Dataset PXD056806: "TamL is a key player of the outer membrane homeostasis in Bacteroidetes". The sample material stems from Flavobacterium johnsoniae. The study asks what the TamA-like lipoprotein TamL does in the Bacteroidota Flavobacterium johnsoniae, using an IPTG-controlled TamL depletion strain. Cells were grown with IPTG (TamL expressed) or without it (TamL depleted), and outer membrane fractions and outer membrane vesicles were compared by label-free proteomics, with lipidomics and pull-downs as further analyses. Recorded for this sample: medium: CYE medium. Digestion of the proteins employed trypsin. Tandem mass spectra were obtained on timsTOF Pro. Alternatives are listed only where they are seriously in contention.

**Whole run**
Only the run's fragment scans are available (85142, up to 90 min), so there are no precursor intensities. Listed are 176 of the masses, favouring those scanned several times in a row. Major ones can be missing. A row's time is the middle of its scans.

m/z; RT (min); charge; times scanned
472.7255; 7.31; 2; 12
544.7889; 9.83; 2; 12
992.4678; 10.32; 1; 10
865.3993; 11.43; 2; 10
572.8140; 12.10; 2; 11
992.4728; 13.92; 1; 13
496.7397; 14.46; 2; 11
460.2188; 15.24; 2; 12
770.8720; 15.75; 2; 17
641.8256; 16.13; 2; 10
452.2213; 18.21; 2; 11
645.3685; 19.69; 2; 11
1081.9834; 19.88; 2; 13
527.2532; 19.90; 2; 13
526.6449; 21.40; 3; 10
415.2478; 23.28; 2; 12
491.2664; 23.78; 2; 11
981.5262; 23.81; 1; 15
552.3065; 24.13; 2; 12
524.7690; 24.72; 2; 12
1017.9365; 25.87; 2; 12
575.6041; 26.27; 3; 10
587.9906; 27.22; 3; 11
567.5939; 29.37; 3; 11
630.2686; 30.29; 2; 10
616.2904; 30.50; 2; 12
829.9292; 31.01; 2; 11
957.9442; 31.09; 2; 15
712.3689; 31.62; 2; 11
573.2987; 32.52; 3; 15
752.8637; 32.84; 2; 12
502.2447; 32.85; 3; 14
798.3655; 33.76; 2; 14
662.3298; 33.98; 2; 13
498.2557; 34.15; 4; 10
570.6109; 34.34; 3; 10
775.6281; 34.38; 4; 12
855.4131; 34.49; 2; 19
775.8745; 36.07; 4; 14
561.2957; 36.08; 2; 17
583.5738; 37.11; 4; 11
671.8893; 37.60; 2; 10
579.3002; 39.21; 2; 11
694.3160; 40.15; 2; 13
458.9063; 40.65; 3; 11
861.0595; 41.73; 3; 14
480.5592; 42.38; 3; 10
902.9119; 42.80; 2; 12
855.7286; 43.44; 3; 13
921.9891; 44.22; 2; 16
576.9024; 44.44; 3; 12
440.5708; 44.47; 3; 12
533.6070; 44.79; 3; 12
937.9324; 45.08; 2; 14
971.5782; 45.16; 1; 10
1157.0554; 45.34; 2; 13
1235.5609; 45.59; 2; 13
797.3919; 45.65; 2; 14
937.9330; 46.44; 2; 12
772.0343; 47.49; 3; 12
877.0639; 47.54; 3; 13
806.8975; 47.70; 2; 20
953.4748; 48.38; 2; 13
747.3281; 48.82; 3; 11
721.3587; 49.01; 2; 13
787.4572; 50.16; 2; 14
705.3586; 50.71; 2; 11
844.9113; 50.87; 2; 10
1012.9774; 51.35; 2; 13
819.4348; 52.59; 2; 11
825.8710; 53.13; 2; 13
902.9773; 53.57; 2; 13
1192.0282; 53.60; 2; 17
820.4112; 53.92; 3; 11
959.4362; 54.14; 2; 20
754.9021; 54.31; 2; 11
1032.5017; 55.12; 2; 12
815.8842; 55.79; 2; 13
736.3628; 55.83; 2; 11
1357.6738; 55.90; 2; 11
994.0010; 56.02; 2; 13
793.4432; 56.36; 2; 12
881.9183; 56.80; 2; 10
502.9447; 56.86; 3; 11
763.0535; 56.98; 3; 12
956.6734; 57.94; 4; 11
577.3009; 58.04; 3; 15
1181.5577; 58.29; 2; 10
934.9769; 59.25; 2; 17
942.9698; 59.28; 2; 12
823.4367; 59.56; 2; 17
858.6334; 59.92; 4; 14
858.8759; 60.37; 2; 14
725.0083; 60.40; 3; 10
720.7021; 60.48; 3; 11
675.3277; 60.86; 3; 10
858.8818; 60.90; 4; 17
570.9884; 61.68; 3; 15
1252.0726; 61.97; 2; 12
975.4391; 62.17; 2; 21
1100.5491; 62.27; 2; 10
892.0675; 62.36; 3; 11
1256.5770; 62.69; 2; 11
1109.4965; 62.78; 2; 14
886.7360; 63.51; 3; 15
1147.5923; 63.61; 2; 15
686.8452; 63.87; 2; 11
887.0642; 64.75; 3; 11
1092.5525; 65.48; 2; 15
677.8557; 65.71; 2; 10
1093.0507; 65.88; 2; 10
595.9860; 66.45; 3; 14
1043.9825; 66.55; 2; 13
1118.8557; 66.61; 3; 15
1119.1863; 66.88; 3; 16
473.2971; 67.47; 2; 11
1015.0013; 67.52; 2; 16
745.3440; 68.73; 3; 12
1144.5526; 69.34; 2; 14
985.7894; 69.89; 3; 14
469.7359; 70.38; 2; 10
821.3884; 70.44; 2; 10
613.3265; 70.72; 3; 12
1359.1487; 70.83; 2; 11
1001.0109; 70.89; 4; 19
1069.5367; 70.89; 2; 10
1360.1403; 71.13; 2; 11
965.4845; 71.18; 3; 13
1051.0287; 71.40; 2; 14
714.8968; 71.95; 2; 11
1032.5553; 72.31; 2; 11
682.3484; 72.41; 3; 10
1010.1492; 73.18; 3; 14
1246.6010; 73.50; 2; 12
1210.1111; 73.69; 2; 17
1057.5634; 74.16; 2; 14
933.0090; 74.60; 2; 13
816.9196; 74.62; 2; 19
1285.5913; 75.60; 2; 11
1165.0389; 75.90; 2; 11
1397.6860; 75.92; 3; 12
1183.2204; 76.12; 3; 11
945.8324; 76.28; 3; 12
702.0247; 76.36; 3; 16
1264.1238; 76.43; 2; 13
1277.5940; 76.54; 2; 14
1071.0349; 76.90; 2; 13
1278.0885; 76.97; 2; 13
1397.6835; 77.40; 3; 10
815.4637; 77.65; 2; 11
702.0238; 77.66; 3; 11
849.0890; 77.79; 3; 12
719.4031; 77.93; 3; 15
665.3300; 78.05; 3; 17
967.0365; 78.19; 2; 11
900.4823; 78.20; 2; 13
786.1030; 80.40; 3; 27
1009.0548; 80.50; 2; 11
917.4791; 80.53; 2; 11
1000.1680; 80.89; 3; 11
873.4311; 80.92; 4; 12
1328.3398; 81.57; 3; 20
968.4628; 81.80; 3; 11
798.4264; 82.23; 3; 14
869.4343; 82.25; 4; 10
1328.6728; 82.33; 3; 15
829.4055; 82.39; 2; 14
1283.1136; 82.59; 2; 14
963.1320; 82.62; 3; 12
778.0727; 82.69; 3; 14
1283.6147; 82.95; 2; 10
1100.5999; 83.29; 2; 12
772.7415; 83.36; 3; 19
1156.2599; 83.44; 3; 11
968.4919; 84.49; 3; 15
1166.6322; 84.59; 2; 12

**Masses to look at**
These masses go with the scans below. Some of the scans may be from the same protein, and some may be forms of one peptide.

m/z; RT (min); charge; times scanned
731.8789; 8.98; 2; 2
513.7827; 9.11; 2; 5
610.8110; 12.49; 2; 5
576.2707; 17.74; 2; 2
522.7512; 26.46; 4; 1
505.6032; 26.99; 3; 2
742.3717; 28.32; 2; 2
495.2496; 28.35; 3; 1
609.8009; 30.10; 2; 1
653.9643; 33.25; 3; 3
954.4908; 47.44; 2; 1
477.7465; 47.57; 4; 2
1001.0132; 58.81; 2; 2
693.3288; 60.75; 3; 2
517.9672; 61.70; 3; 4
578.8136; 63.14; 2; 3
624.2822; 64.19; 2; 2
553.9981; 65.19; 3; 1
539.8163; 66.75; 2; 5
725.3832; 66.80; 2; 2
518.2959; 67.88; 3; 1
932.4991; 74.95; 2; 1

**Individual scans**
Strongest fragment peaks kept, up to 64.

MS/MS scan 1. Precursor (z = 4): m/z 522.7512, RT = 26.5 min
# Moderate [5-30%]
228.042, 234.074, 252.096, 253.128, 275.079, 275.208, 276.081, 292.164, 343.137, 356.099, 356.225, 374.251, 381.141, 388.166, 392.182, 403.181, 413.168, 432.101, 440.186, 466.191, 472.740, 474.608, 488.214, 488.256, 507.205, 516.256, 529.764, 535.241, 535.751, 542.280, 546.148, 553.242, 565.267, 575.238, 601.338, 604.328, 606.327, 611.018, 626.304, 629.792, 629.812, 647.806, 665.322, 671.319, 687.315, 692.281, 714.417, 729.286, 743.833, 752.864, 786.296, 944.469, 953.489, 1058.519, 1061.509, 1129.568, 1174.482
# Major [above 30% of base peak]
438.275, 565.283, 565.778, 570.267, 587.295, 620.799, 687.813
Annotated peaks: {"275.21": "y2 +KK", "438.28": "y3 +Y", "601.34": "y4 +Y", "714.42": "y5 +L", "944.47": "y7 +DD", "472.74": "y7^2", "1058.52": "y8 +N", "529.76": "y8^2", "1129.57": "y9 +A", "565.28": "y9^2", "629.79": "y10^2 +E", "687.32": "y11^2 +D", "403.18": "b3 +KNC[Carbamidomethyl]", "516.26": "b4 +L", "587.30": "b5 +A", "620.80": "y10-H2O^2", "570.27": "b5-NH3", "275.08": "int. NC[Carbamidomethyl]", "292.16": "int. YK", "388.17": "int. NC[Carbamidomethyl]L", "392.18": "int. DLY"}
Best match: KNC[Carbamidomethyl]LAQDEANDDLYYKK
Assignment confidence: very high
Competing matches: -
From: Quinol:cytochrome c oxidoreductase quinone-binding subunit 2 (SAMN05444388_101276, A0A1M6RC66)

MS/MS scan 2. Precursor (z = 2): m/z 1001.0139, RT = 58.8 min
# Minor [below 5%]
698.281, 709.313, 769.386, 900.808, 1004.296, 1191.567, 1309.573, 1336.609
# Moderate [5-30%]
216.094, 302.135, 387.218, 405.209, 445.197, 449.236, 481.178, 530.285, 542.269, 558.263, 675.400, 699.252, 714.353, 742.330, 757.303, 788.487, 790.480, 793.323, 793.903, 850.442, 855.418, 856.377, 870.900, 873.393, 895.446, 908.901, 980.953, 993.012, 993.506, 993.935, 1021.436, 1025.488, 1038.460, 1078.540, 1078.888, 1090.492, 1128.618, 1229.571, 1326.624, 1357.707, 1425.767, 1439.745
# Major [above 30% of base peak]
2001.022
Annotated peaks: {"449.24": "y4", "675.40": "y6 +LI", "788.49": "y7 +I", "1128.62": "y10 +PDQ", "793.90": "y14^2", "850.44": "y15^2 +L", "302.14": "b3 +VSD", "873.39": "b8", "1326.62": "b12", "1439.75": "y13-H2O", "742.33": "b7-NH3", "856.38": "b8-NH3", "1309.57": "b12-NH3", "2001.02": "precursor"}
Best match: VSDLETNNPDQILITNSK
Assignment confidence: high
Competing matches: -
From: Trimeric autotransporter adhesin (Fjoh_2050, A5FI90)

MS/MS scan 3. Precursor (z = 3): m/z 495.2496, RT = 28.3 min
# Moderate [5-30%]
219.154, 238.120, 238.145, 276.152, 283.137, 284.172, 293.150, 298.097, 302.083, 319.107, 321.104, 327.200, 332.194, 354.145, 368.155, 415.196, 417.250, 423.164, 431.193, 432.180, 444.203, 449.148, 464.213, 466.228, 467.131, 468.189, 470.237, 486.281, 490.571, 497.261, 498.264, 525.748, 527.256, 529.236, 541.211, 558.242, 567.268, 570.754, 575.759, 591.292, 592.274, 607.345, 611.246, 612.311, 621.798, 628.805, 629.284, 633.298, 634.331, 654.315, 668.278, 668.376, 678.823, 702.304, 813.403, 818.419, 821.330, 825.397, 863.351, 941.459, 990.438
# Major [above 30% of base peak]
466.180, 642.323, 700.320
Annotated peaks: {"284.17": "y2 +HK", "444.20": "y3 +C[Carbamidomethyl]", "558.24": "y4 +N", "629.28": "y5 +A", "700.32": "y6 +A", "813.40": "y7 +I", "941.46": "y8 +Q", "628.81": "y11^2 +VSE", "327.20": "b3 +NLV", "541.21": "y4-NH3", "570.75": "y10-NH3^2", "654.32": "b6-NH3"}
Best match: NLVSEQIAANC[Carbamidomethyl]HK
Assignment confidence: very high
Competing matches: -
From: GSCFA domain-containing protein (Fjoh_1897, A5FIN8)

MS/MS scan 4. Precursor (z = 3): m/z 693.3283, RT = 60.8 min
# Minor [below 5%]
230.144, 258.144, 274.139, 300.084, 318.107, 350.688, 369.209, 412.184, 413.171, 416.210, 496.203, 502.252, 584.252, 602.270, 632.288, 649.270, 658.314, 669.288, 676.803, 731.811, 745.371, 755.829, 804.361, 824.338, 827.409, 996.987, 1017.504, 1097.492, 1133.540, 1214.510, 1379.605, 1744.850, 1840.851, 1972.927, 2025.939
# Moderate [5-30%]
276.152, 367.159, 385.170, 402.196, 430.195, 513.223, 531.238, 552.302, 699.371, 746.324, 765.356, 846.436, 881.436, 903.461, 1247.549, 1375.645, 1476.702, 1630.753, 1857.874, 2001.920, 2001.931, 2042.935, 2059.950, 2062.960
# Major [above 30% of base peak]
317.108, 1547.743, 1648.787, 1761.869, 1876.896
Annotated peaks: {"276.15": "y2 +EK", "552.30": "y4 +YI", "699.37": "y5 +F", "846.44": "y6 +F", "903.46": "y7 +G", "1017.50": "y8 +N", "1247.55": "y10 +DD", "1375.65": "y11 +K", "1476.70": "y12 +T", "1547.74": "y13 +A", "1648.79": "y14 +T", "1761.87": "y15 +L", "881.44": "y15^2", "1876.90": "y16 +D", "317.11": "b3 +SND", "430.20": "b4 +L", "531.24": "b5 +T", "602.27": "b6 +A", "416.21": "b8^2 +TK", "1379.61": "b13", "258.14": "y2-H2O", "765.36": "y13-H2O^2", "1630.75": "y14-H2O", "1744.85": "y15-NH3", "1972.93": "y17-H2O", "300.08": "b3-NH3", "412.18": "b4-H2O", "413.17": "b4-NH3", "513.22": "b5-H2O", "1214.51": "b12-H2O", "402.20": "a4", "274.14": "int. TAT"}
Best match: SNDLTATKDDNGFFYIEK
Assignment confidence: very high
Competing matches: -
From: GspD-like type II secretion system secretin protein (Fjoh_0618, A5FMB4)

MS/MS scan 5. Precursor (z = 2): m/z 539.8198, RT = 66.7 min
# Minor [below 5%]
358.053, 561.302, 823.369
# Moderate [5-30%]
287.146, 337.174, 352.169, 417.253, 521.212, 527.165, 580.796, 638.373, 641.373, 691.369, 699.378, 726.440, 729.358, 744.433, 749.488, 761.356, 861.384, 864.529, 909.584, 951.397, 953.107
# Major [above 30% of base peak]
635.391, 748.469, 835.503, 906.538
Annotated peaks: {"635.39": "y5", "748.47": "y6 +I", "835.50": "y7 +S", "906.54": "y8 +A"}
Best match: TAASIFLISR
Assignment confidence: high
Competing matches: -
From: Na+/proline symporter (SAMN05444388_102380, A0A1M5J4D0)

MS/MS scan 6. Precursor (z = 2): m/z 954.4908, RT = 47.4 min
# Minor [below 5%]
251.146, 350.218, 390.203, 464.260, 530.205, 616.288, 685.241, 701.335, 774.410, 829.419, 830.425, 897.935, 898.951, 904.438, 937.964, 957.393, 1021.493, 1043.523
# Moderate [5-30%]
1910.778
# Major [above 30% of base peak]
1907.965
Annotated peaks: {"390.20": "y3 +NEK", "616.29": "y5 +PE", "1021.49": "y8 +YNK", "829.42": "y13^2", "897.94": "y14^2 +H", "251.15": "b2 +LH", "350.22": "b3 +V", "464.26": "b4 +N", "1907.97": "precursor"}
Best match: LHVNYFLYNKPENEK
Assignment confidence: high
Competing matches: -
From: GspD-like type II secretion system secretin protein (Fjoh_0618, A5FMB4)

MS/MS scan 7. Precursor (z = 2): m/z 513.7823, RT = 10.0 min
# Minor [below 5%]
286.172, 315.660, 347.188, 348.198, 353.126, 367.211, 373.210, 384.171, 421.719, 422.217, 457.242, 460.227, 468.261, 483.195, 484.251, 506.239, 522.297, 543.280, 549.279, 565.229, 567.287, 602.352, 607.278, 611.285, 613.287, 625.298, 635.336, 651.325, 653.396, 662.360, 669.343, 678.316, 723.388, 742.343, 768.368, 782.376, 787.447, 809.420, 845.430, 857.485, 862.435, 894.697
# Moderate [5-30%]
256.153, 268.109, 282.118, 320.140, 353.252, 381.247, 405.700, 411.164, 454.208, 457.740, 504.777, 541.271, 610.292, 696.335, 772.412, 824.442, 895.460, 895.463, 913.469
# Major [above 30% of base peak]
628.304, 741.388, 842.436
Annotated peaks: {"347.19": "y3 +EAK", "484.25": "y4 +H", "541.27": "y5 +G", "628.30": "y6 +S", "741.39": "y7 +I", "842.44": "y8 +T", "421.72": "y8^2", "913.47": "y9 +A", "457.24": "y9^2", "286.17": "b3 +IAT", "809.42": "b8", "610.29": "y6-H2O", "611.29": "y6-NH3", "723.39": "y7-H2O", "824.44": "y8-H2O", "895.46": "y9-H2O", "381.25": "b4-H2O", "662.36": "b7-H2O", "862.44": "b9-H2O", "504.78": "precursor-H2O^2", "282.12": "int. SGH", "373.21": "int. ATIS", "411.16": "int. SGHE"}
Best match: IATISGHEAK
Assignment confidence: very high
Competing matches: -
From: GspD-like type II secretion system secretin protein (Fjoh_0618, A5FMB4)

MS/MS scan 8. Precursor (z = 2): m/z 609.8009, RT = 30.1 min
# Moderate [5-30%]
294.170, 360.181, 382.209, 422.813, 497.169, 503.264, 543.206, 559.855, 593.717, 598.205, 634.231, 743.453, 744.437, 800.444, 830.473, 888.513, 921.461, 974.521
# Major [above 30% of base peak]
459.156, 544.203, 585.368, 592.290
Annotated peaks: {"585.37": "y5", "743.45": "y7 +GT", "830.47": "y8 +S", "974.52": "y10 +SG", "634.23": "b7"}
Best match: EDSGSGTPLLSR
Assignment confidence: high
Competing matches: -
From: GspD-like type II secretion system secretin protein (Fjoh_0618, A5FMB4)

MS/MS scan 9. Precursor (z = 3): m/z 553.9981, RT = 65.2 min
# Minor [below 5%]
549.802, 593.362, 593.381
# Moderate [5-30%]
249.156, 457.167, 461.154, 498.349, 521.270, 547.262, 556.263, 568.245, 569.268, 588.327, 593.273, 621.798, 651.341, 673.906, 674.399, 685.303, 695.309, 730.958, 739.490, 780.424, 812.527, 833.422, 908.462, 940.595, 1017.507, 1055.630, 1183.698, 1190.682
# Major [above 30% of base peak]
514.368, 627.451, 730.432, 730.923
Annotated peaks: {"514.37": "y4", "627.45": "y5 +I", "812.53": "y7 +GQ", "940.60": "y8 +Q", "1055.63": "y9 +D", "1183.70": "y10 +K", "673.91": "y11^2 +Y", "730.43": "y12^2 +I", "588.33": "b5-NH3"}
Best match: SIIYKDQGQILLLR
Assignment confidence: very high
Competing matches: -
From: Translation initiation factor IF-3 (Fjoh_0025, A5FP02)

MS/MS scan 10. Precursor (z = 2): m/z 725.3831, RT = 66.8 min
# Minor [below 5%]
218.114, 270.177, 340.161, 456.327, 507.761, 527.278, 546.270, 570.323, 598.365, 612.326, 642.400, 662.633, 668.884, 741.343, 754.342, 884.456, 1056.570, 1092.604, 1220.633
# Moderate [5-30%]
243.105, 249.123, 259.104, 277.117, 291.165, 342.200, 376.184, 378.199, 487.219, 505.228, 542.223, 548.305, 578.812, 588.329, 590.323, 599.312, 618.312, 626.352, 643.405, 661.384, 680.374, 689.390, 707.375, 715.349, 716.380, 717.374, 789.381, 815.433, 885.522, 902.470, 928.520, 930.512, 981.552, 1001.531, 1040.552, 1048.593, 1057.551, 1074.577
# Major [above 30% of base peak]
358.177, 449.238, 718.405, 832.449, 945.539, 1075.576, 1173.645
Annotated peaks: {"291.17": "y3 +GSK", "378.20": "y4 +S", "449.24": "y5 +A", "548.31": "y6 +V", "661.38": "y7 +L", "718.41": "y8 +G", "832.45": "y9 +N", "945.54": "y10 +L", "1074.58": "y11 +E", "1173.65": "y12 +V", "277.12": "b2 +EF", "376.18": "b3 +V", "505.23": "b4 +E", "618.31": "b5 +L", "789.38": "b7 +NG", "902.47": "b8 +L", "1001.53": "b9 +V", "815.43": "y9-NH3", "928.52": "y10-NH3", "1056.57": "y11-H2O", "1057.55": "y11-NH3", "578.81": "y12-NH3^2", "259.10": "b2-H2O", "358.18": "b3-H2O", "487.22": "b4-H2O", "884.46": "b8-H2O", "249.12": "a2", "716.38": "precursor-H2O^2", "342.20": "int. VEL"}
Best match: EFVELNGLVASGSK
Assignment confidence: very high
Competing matches: -
From: GspD-like type II secretion system secretin protein (Fjoh_0618, A5FMB4)

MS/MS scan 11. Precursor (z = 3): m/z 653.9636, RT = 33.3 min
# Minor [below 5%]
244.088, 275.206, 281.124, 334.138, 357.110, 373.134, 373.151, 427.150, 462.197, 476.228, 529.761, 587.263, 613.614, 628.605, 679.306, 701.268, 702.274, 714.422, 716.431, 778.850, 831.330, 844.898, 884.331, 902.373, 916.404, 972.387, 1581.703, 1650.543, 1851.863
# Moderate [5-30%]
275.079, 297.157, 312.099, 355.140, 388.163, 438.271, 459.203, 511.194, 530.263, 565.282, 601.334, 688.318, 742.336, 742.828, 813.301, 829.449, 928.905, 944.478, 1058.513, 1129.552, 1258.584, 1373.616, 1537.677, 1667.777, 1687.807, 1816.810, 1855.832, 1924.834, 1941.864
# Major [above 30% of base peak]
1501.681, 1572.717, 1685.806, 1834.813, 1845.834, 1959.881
Relative to scan 1, the neutral mass is about 128.11 Da lighter. Recurring here: scan 1's y3, y4, y5, y7, y8, y8^2, y9 and y9^2. Shifted by that mass: that scan's b3 to 275.08 (b2 here).
Annotated peaks: {"275.21": "y2 +KK", "438.27": "y3 +Y", "601.33": "y4 +Y", "714.42": "y5 +L", "829.45": "y6 +D", "944.48": "y7 +D", "1058.51": "y8 +N", "529.76": "y8^2", "1129.55": "y9 +A", "565.28": "y9^2", "1258.58": "y10 +E", "1373.62": "y11 +D", "1501.68": "y12 +Q", "1572.72": "y13 +A", "1685.81": "y14 +L", "1845.83": "y15 +C[Carbamidomethyl]", "275.08": "b2 +NC[Carbamidomethyl]", "388.16": "b3 +L", "459.20": "b4 +A", "587.26": "b5 +Q", "702.27": "b6 +D", "831.33": "b7 +E", "902.37": "b8 +A", "742.34": "y12-H2O^2", "742.83": "y12-NH3^2", "1667.78": "y14-H2O", "1959.88": "precursor", "373.13": "int. QDE"}
Best match: NC[Carbamidomethyl]LAQDEANDDLYYKK
Assignment confidence: very high
Competing matches: -
From: Quinol:cytochrome c oxidoreductase quinone-binding subunit 2 (SAMN05444388_101276, A0A1M6RC66)

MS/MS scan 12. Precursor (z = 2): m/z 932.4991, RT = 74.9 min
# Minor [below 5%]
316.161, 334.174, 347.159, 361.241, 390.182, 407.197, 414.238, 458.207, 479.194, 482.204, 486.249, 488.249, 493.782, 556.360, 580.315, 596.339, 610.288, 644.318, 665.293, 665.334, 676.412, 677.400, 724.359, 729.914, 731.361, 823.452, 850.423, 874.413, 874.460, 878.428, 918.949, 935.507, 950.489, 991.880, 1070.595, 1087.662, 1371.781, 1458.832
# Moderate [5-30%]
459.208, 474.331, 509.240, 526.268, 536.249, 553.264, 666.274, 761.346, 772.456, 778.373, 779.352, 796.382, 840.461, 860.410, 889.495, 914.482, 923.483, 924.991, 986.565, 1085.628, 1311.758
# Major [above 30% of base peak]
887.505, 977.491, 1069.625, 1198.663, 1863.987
Annotated peaks: {"361.24": "y3 +TIK", "474.33": "y4 +I", "676.41": "y6 +MA", "887.51": "y8 +PN", "986.57": "y9 +V", "493.78": "y9^2", "1085.63": "y10 +V", "666.27": "b7", "779.35": "b8 +I", "878.43": "b9 +V", "977.49": "b10 +V", "761.35": "b8-H2O", "860.41": "b9-H2O", "850.42": "a9", "923.48": "precursor-H2O^2", "1863.99": "precursor"}
Best match: FSGTTGDIVVPNMAITIK
Assignment confidence: high
Competing matches: -
From: Cell wall anchor protein (Fjoh_3297, A5FEQ4)
Likely also present: SVGYFIEPTVIVTTNPK (2+, m/z 933.01): y7 772.46, b7 796.38, y10 1069.63, y11 1198.66

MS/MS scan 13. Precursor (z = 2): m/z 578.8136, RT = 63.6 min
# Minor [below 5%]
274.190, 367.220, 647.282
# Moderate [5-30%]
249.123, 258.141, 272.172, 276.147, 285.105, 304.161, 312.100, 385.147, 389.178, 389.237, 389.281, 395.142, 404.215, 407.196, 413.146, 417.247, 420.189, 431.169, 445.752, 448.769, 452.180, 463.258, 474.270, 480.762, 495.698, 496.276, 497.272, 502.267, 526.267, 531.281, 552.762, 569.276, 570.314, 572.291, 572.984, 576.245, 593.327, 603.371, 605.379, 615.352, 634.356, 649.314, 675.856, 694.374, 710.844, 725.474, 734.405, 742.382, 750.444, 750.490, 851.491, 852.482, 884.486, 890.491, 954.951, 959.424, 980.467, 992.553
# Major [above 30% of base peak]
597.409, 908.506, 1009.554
Annotated peaks: {"389.24": "y3 +IEK", "603.37": "y5 +TL", "750.44": "y6 +F", "851.49": "y7 +T", "908.51": "y8 +G", "1009.55": "y9 +T", "249.12": "b2 +FT", "407.20": "b4 +GT", "258.14": "y2-H2O", "417.25": "y7-H2O^2", "890.49": "y8-H2O", "445.75": "y8-H2O^2", "496.28": "y9-H2O^2", "389.18": "b4-H2O", "463.26": "int. TFTL"}
Best match: FTGTFTLIEK
Assignment confidence: very high
Competing matches: -
From: Cell wall anchor protein (Fjoh_3297, A5FEQ4)

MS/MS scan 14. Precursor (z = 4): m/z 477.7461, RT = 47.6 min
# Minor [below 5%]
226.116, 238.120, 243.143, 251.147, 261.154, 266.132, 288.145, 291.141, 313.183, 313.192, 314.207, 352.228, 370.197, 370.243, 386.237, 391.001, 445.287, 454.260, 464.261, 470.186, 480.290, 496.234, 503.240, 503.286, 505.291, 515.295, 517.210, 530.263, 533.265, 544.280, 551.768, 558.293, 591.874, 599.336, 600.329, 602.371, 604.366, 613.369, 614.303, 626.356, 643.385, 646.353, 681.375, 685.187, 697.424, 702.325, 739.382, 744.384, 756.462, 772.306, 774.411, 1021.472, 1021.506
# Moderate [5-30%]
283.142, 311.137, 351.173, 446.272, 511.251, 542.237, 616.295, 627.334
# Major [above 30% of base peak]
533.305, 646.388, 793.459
The same neutral mass as scan 6, at another charge and at about the same time. Shared peaks include that scan's b2, b4, y5 and y8.
Annotated peaks: {"616.30": "y5", "744.38": "y6 +K", "1021.51": "y8 +YN", "511.25": "y8^2", "251.15": "b2 +LH", "464.26": "b4 +VN", "627.33": "b5 +Y"}
Best match: LHVNYFLYNKPENEK
Assignment confidence: high
Competing matches: -
From: GspD-like type II secretion system secretin protein (Fjoh_0618, A5FMB4)

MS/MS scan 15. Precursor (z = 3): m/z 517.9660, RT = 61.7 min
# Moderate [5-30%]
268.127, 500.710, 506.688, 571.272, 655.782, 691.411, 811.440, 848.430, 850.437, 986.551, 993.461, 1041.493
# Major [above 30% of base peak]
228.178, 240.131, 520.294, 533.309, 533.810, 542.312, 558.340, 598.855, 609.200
Annotated peaks: {"558.34": "y5", "986.55": "y9", "542.31": "y10^2 +P", "598.86": "y11^2 +I", "533.31": "y10-H2O^2", "268.13": "b3-NH3", "533.81": "y10-H2O^2 iso1"}
Best match: NGIAIPTDLVTGKPR
Assignment confidence: high
Competing matches: -
From: Na+/proline symporter (SAMN05444388_102380, A0A1M5J4D0)

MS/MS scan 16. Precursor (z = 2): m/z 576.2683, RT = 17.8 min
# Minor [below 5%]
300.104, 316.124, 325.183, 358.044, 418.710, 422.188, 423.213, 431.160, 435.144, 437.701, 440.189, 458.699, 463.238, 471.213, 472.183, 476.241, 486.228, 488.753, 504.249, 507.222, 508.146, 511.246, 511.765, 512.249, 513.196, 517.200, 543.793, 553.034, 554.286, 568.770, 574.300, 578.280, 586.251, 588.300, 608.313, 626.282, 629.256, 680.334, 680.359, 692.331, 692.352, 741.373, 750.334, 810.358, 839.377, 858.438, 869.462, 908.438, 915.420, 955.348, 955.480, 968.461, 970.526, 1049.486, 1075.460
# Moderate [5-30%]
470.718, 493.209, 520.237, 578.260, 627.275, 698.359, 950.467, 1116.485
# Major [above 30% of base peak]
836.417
Annotated peaks: {"511.25": "y4", "626.28": "y5 +D", "836.42": "y7 +PI", "418.71": "y7^2", "950.47": "y8 +N", "316.12": "b3 +SNN"}
Best match: SNNPIDYNSK
Assignment confidence: high
Competing matches: -
From: GSCFA domain-containing protein (Fjoh_1897, A5FIN8)

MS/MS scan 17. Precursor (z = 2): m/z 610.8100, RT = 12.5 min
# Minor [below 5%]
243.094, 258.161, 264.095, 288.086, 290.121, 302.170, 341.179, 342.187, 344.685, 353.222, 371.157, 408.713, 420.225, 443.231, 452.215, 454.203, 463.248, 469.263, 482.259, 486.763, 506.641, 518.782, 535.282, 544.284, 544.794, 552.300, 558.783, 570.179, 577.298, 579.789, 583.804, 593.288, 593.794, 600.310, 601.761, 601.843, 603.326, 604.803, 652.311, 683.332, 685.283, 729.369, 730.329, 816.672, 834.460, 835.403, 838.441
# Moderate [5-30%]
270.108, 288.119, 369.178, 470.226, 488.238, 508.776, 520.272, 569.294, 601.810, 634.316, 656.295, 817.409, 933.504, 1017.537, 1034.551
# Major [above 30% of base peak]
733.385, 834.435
Annotated peaks: {"463.25": "y4", "520.27": "y5 +G", "634.32": "y6 +N", "733.39": "y7 +V", "834.44": "y8 +T", "933.50": "y9 +V", "1034.55": "y10 +T", "288.12": "b3 +DAT", "488.24": "b5 +VT", "817.41": "y8-NH3", "408.71": "y8-H2O^2", "1017.54": "y10-NH3", "508.78": "y10-H2O^2", "544.28": "y11-H2O^2", "270.11": "b3-H2O", "369.18": "b4-H2O", "470.23": "b5-H2O", "569.29": "b6-H2O", "683.33": "b7-H2O", "601.81": "precursor-H2O^2", "302.17": "int. TVT"}
Best match: DATVTVNGSTQK
Assignment confidence: very high
Competing matches: -
From: GspD-like type II secretion system secretin protein (Fjoh_0618, A5FMB4)

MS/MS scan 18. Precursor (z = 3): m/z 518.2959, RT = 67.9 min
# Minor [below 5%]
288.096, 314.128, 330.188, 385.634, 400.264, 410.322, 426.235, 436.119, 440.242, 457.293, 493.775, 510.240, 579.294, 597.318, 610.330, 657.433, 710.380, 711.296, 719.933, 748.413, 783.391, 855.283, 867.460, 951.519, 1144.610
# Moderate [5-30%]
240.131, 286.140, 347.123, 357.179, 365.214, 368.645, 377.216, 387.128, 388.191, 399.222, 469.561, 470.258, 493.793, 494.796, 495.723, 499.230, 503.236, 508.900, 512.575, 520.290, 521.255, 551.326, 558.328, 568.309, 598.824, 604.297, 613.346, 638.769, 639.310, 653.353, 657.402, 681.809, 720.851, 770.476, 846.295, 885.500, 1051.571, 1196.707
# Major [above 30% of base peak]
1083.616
Annotated peaks: {"400.26": "y3 +KPR", "457.29": "y4 +G", "558.33": "y5 +T", "657.40": "y6 +V", "770.48": "y7 +L", "885.50": "y8 +D", "493.79": "y9^2 +T", "1083.62": "y10 +P", "1196.71": "y11 +I", "286.14": "b3 +N[Deamidated]GI", "357.18": "b4 +A", "470.26": "b5 +I", "783.39": "b8 +PTD"}
Best match: N[Deamidated]GIAIPTDLVTGKPR
Assignment confidence: high
Competing matches: -
From: Na+/proline symporter (SAMN05444388_102380, A0A1M5J4D0)

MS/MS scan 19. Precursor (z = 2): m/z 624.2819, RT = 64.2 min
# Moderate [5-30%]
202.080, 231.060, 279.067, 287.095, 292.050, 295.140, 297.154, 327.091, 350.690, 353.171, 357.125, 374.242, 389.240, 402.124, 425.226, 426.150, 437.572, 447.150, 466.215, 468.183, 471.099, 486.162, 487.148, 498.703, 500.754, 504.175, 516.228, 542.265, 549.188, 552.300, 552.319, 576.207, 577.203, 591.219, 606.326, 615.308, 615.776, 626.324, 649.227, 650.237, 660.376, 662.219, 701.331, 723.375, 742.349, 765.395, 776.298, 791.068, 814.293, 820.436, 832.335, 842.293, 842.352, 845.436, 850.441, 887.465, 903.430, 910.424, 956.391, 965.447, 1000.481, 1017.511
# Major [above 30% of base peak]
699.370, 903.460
Relative to scan 4, the neutral mass is about 830.41 Da lighter. Shared peaks include that scan's y4, y5, y7 and y8. Moved by the same mass: scan 4's b13 to 549.19 (b5 here).
Annotated peaks: {"389.24": "y3 +IEK", "552.30": "y4 +Y", "699.37": "y5 +F", "903.46": "y7 +GF", "1017.51": "y8 +N", "231.06": "b2 +DD", "402.12": "b4 +NG", "549.19": "b5 +F", "1000.48": "y8-NH3", "327.09": "b3-H2O", "842.29": "b7-NH3", "615.78": "precursor-NH3^2"}
Best match: DDNGFFYIEK
Assignment confidence: very high
Competing matches: -
From: GspD-like type II secretion system secretin protein (Fjoh_0618, A5FMB4)

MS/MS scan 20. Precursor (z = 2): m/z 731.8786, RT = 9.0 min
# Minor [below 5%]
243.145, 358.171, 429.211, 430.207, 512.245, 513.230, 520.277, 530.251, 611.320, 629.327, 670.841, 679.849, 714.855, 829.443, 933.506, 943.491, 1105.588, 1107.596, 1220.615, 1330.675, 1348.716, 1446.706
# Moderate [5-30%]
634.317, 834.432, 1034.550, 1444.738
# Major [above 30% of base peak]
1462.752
Relative to scan 17, the neutral mass is about 242.14 Da heavier. Shared peaks include that scan's y5, y6, y8, y9 and y10.
Annotated peaks: {"520.28": "y5", "634.32": "y6 +N", "834.43": "y8 +TV", "933.51": "y9 +V", "1034.55": "y10 +T", "1105.59": "y11 +A", "1220.62": "y12 +D", "1348.72": "y13 +K", "243.15": "b2 +NK", "358.17": "b3 +D", "429.21": "b4 +A", "629.33": "b6 +TV", "829.44": "b8 +TV", "943.49": "b9 +N", "512.25": "b5-H2O", "513.23": "b5-NH3", "611.32": "b6-H2O", "1462.75": "precursor"}
Best match: NKDATVTVNGSTQK
Assignment confidence: very high
Competing matches: -
From: GspD-like type II secretion system secretin protein (Fjoh_0618, A5FMB4)

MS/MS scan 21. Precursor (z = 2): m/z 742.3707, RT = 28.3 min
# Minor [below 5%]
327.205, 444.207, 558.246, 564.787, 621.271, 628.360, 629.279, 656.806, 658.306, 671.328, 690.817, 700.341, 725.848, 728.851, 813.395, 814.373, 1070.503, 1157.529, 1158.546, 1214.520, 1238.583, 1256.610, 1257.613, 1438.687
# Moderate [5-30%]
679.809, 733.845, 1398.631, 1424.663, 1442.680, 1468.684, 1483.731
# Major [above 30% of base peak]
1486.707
Same neutral mass as scan 3, at another charge and at about the same time. The peaks in common include that scan's b3, y3, y4, y5 and y7.
Annotated peaks: {"444.21": "y3 +C[Carbamidomethyl]HK", "558.25": "y4 +N", "629.28": "y5 +A", "813.40": "y7 +IA", "1070.50": "y9 +EQ", "1157.53": "y10 +S", "1256.61": "y11 +V", "327.21": "b3 +NLV", "671.33": "b6 +SEQ", "1238.58": "y11-H2O", "733.85": "precursor-NH3^2", "1483.73": "precursor"}
Best match: NLVSEQIAANC[Carbamidomethyl]HK
Assignment confidence: high
Competing matches: -
From: GSCFA domain-containing protein (Fjoh_1897, A5FIN8)

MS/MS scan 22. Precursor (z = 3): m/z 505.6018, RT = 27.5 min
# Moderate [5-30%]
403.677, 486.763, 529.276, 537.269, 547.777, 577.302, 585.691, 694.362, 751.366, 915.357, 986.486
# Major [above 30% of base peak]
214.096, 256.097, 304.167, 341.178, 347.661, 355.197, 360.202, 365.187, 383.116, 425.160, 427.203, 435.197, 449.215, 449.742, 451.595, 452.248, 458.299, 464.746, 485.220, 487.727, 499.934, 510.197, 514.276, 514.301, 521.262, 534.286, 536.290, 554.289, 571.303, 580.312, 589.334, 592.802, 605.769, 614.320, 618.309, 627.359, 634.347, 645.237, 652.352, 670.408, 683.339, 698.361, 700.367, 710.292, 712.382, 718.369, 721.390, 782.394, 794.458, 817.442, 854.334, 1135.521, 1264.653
Annotated peaks: {"589.33": "y5", "718.37": "y6 +E", "817.44": "y7 +V", "1264.65": "y11", "698.36": "b6", "700.37": "y6-H2O"}
Best match: HIKDGFVENQLSK
Assignment confidence: high
Competing matches: -
From: GSCFA domain-containing protein (Fjoh_1897, A5FIN8)

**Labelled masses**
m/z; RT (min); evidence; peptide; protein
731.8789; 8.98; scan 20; NKDATVTVNGSTQK; GspD-like type II secretion system secretin protein (A5FMB4)
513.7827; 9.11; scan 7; IATISGHEAK; GspD-like type II secretion system secretin protein (A5FMB4)
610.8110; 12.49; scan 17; DATVTVNGSTQK; GspD-like type II secretion system secretin protein (A5FMB4)
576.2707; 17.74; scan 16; SNNPIDYNSK; GSCFA domain-containing protein (A5FIN8)
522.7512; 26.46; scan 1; KNC[Carbamidomethyl]LAQDEANDDLYYKK; Quinol:cytochrome c oxidoreductase quinone-binding subunit 2 (A0A1M6RC66)
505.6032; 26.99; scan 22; HIKDGFVENQLSK; GSCFA domain-containing protein (A5FIN8)
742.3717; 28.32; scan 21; NLVSEQIAANC[Carbamidomethyl]HK; GSCFA domain-containing protein (A5FIN8)
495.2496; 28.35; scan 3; NLVSEQIAANC[Carbamidomethyl]HK; GSCFA domain-containing protein (A5FIN8)
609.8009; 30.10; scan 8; EDSGSGTPLLSR; GspD-like type II secretion system secretin protein (A5FMB4)
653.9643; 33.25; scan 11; NC[Carbamidomethyl]LAQDEANDDLYYKK; Quinol:cytochrome c oxidoreductase quinone-binding subunit 2 (A0A1M6RC66)
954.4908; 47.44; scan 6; LHVNYFLYNKPENEK; GspD-like type II secretion system secretin protein (A5FMB4)
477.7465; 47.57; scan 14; LHVNYFLYNKPENEK; GspD-like type II secretion system secretin protein (A5FMB4)
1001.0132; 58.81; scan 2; VSDLETNNPDQILITNSK; Trimeric autotransporter adhesin (A5FI90)
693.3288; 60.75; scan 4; SNDLTATKDDNGFFYIEK; GspD-like type II secretion system secretin protein (A5FMB4)
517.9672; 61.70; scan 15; NGIAIPTDLVTGKPR; Na+/proline symporter (A0A1M5J4D0)
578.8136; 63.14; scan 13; FTGTFTLIEK; Cell wall anchor protein (A5FEQ4)
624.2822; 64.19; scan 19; DDNGFFYIEK; GspD-like type II secretion system secretin protein (A5FMB4)
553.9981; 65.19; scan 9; SIIYKDQGQILLLR; Translation initiation factor IF-3 (A5FP02)
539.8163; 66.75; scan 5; TAASIFLISR; Na+/proline symporter (A0A1M5J4D0)
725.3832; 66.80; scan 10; EFVELNGLVASGSK; GspD-like type II secretion system secretin protein (A5FMB4)
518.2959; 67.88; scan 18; N[Deamidated]GIAIPTDLVTGKPR; Na+/proline symporter (A0A1M5J4D0)
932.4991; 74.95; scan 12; FSGTTGDIVVPNMAITIK; Cell wall anchor protein (A5FEQ4)

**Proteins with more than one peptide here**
- Scans 1 and 11: 2 peptides of Quinol:cytochrome c oxidoreductase quinone-binding subunit 2 (SAMN05444388_101276, A0A1M6RC66). These scans cover residues 226-242 of its 464 residues.
- Scans 3, 16, 21 and 22: 3 peptides of GSCFA domain-containing protein (Fjoh_1897, A5FIN8). These scans cover residues 12-21, 133-145 and 190-202 of its 319 residues.
- Scans 4, 6, 7, 8, 10, 14, 17, 19 and 20: 8 peptides of GspD-like type II secretion system secretin protein (Fjoh_0618, A5FMB4). These scans cover residues 194-225, 269-283, 357-370, 481-490 and 593-604 of its 634 residues.
- Scans 5, 15 and 18: 2 peptides of Na+/proline symporter (SAMN05444388_102380, A0A1M5J4D0). These scans cover residues 122-131 and 305-319 of its 501 residues.
- Scans 12 and 13: 2 peptides of Cell wall anchor protein (Fjoh_3297, A5FEQ4). These scans cover residues 266-275 and 479-496 of its 496 residues.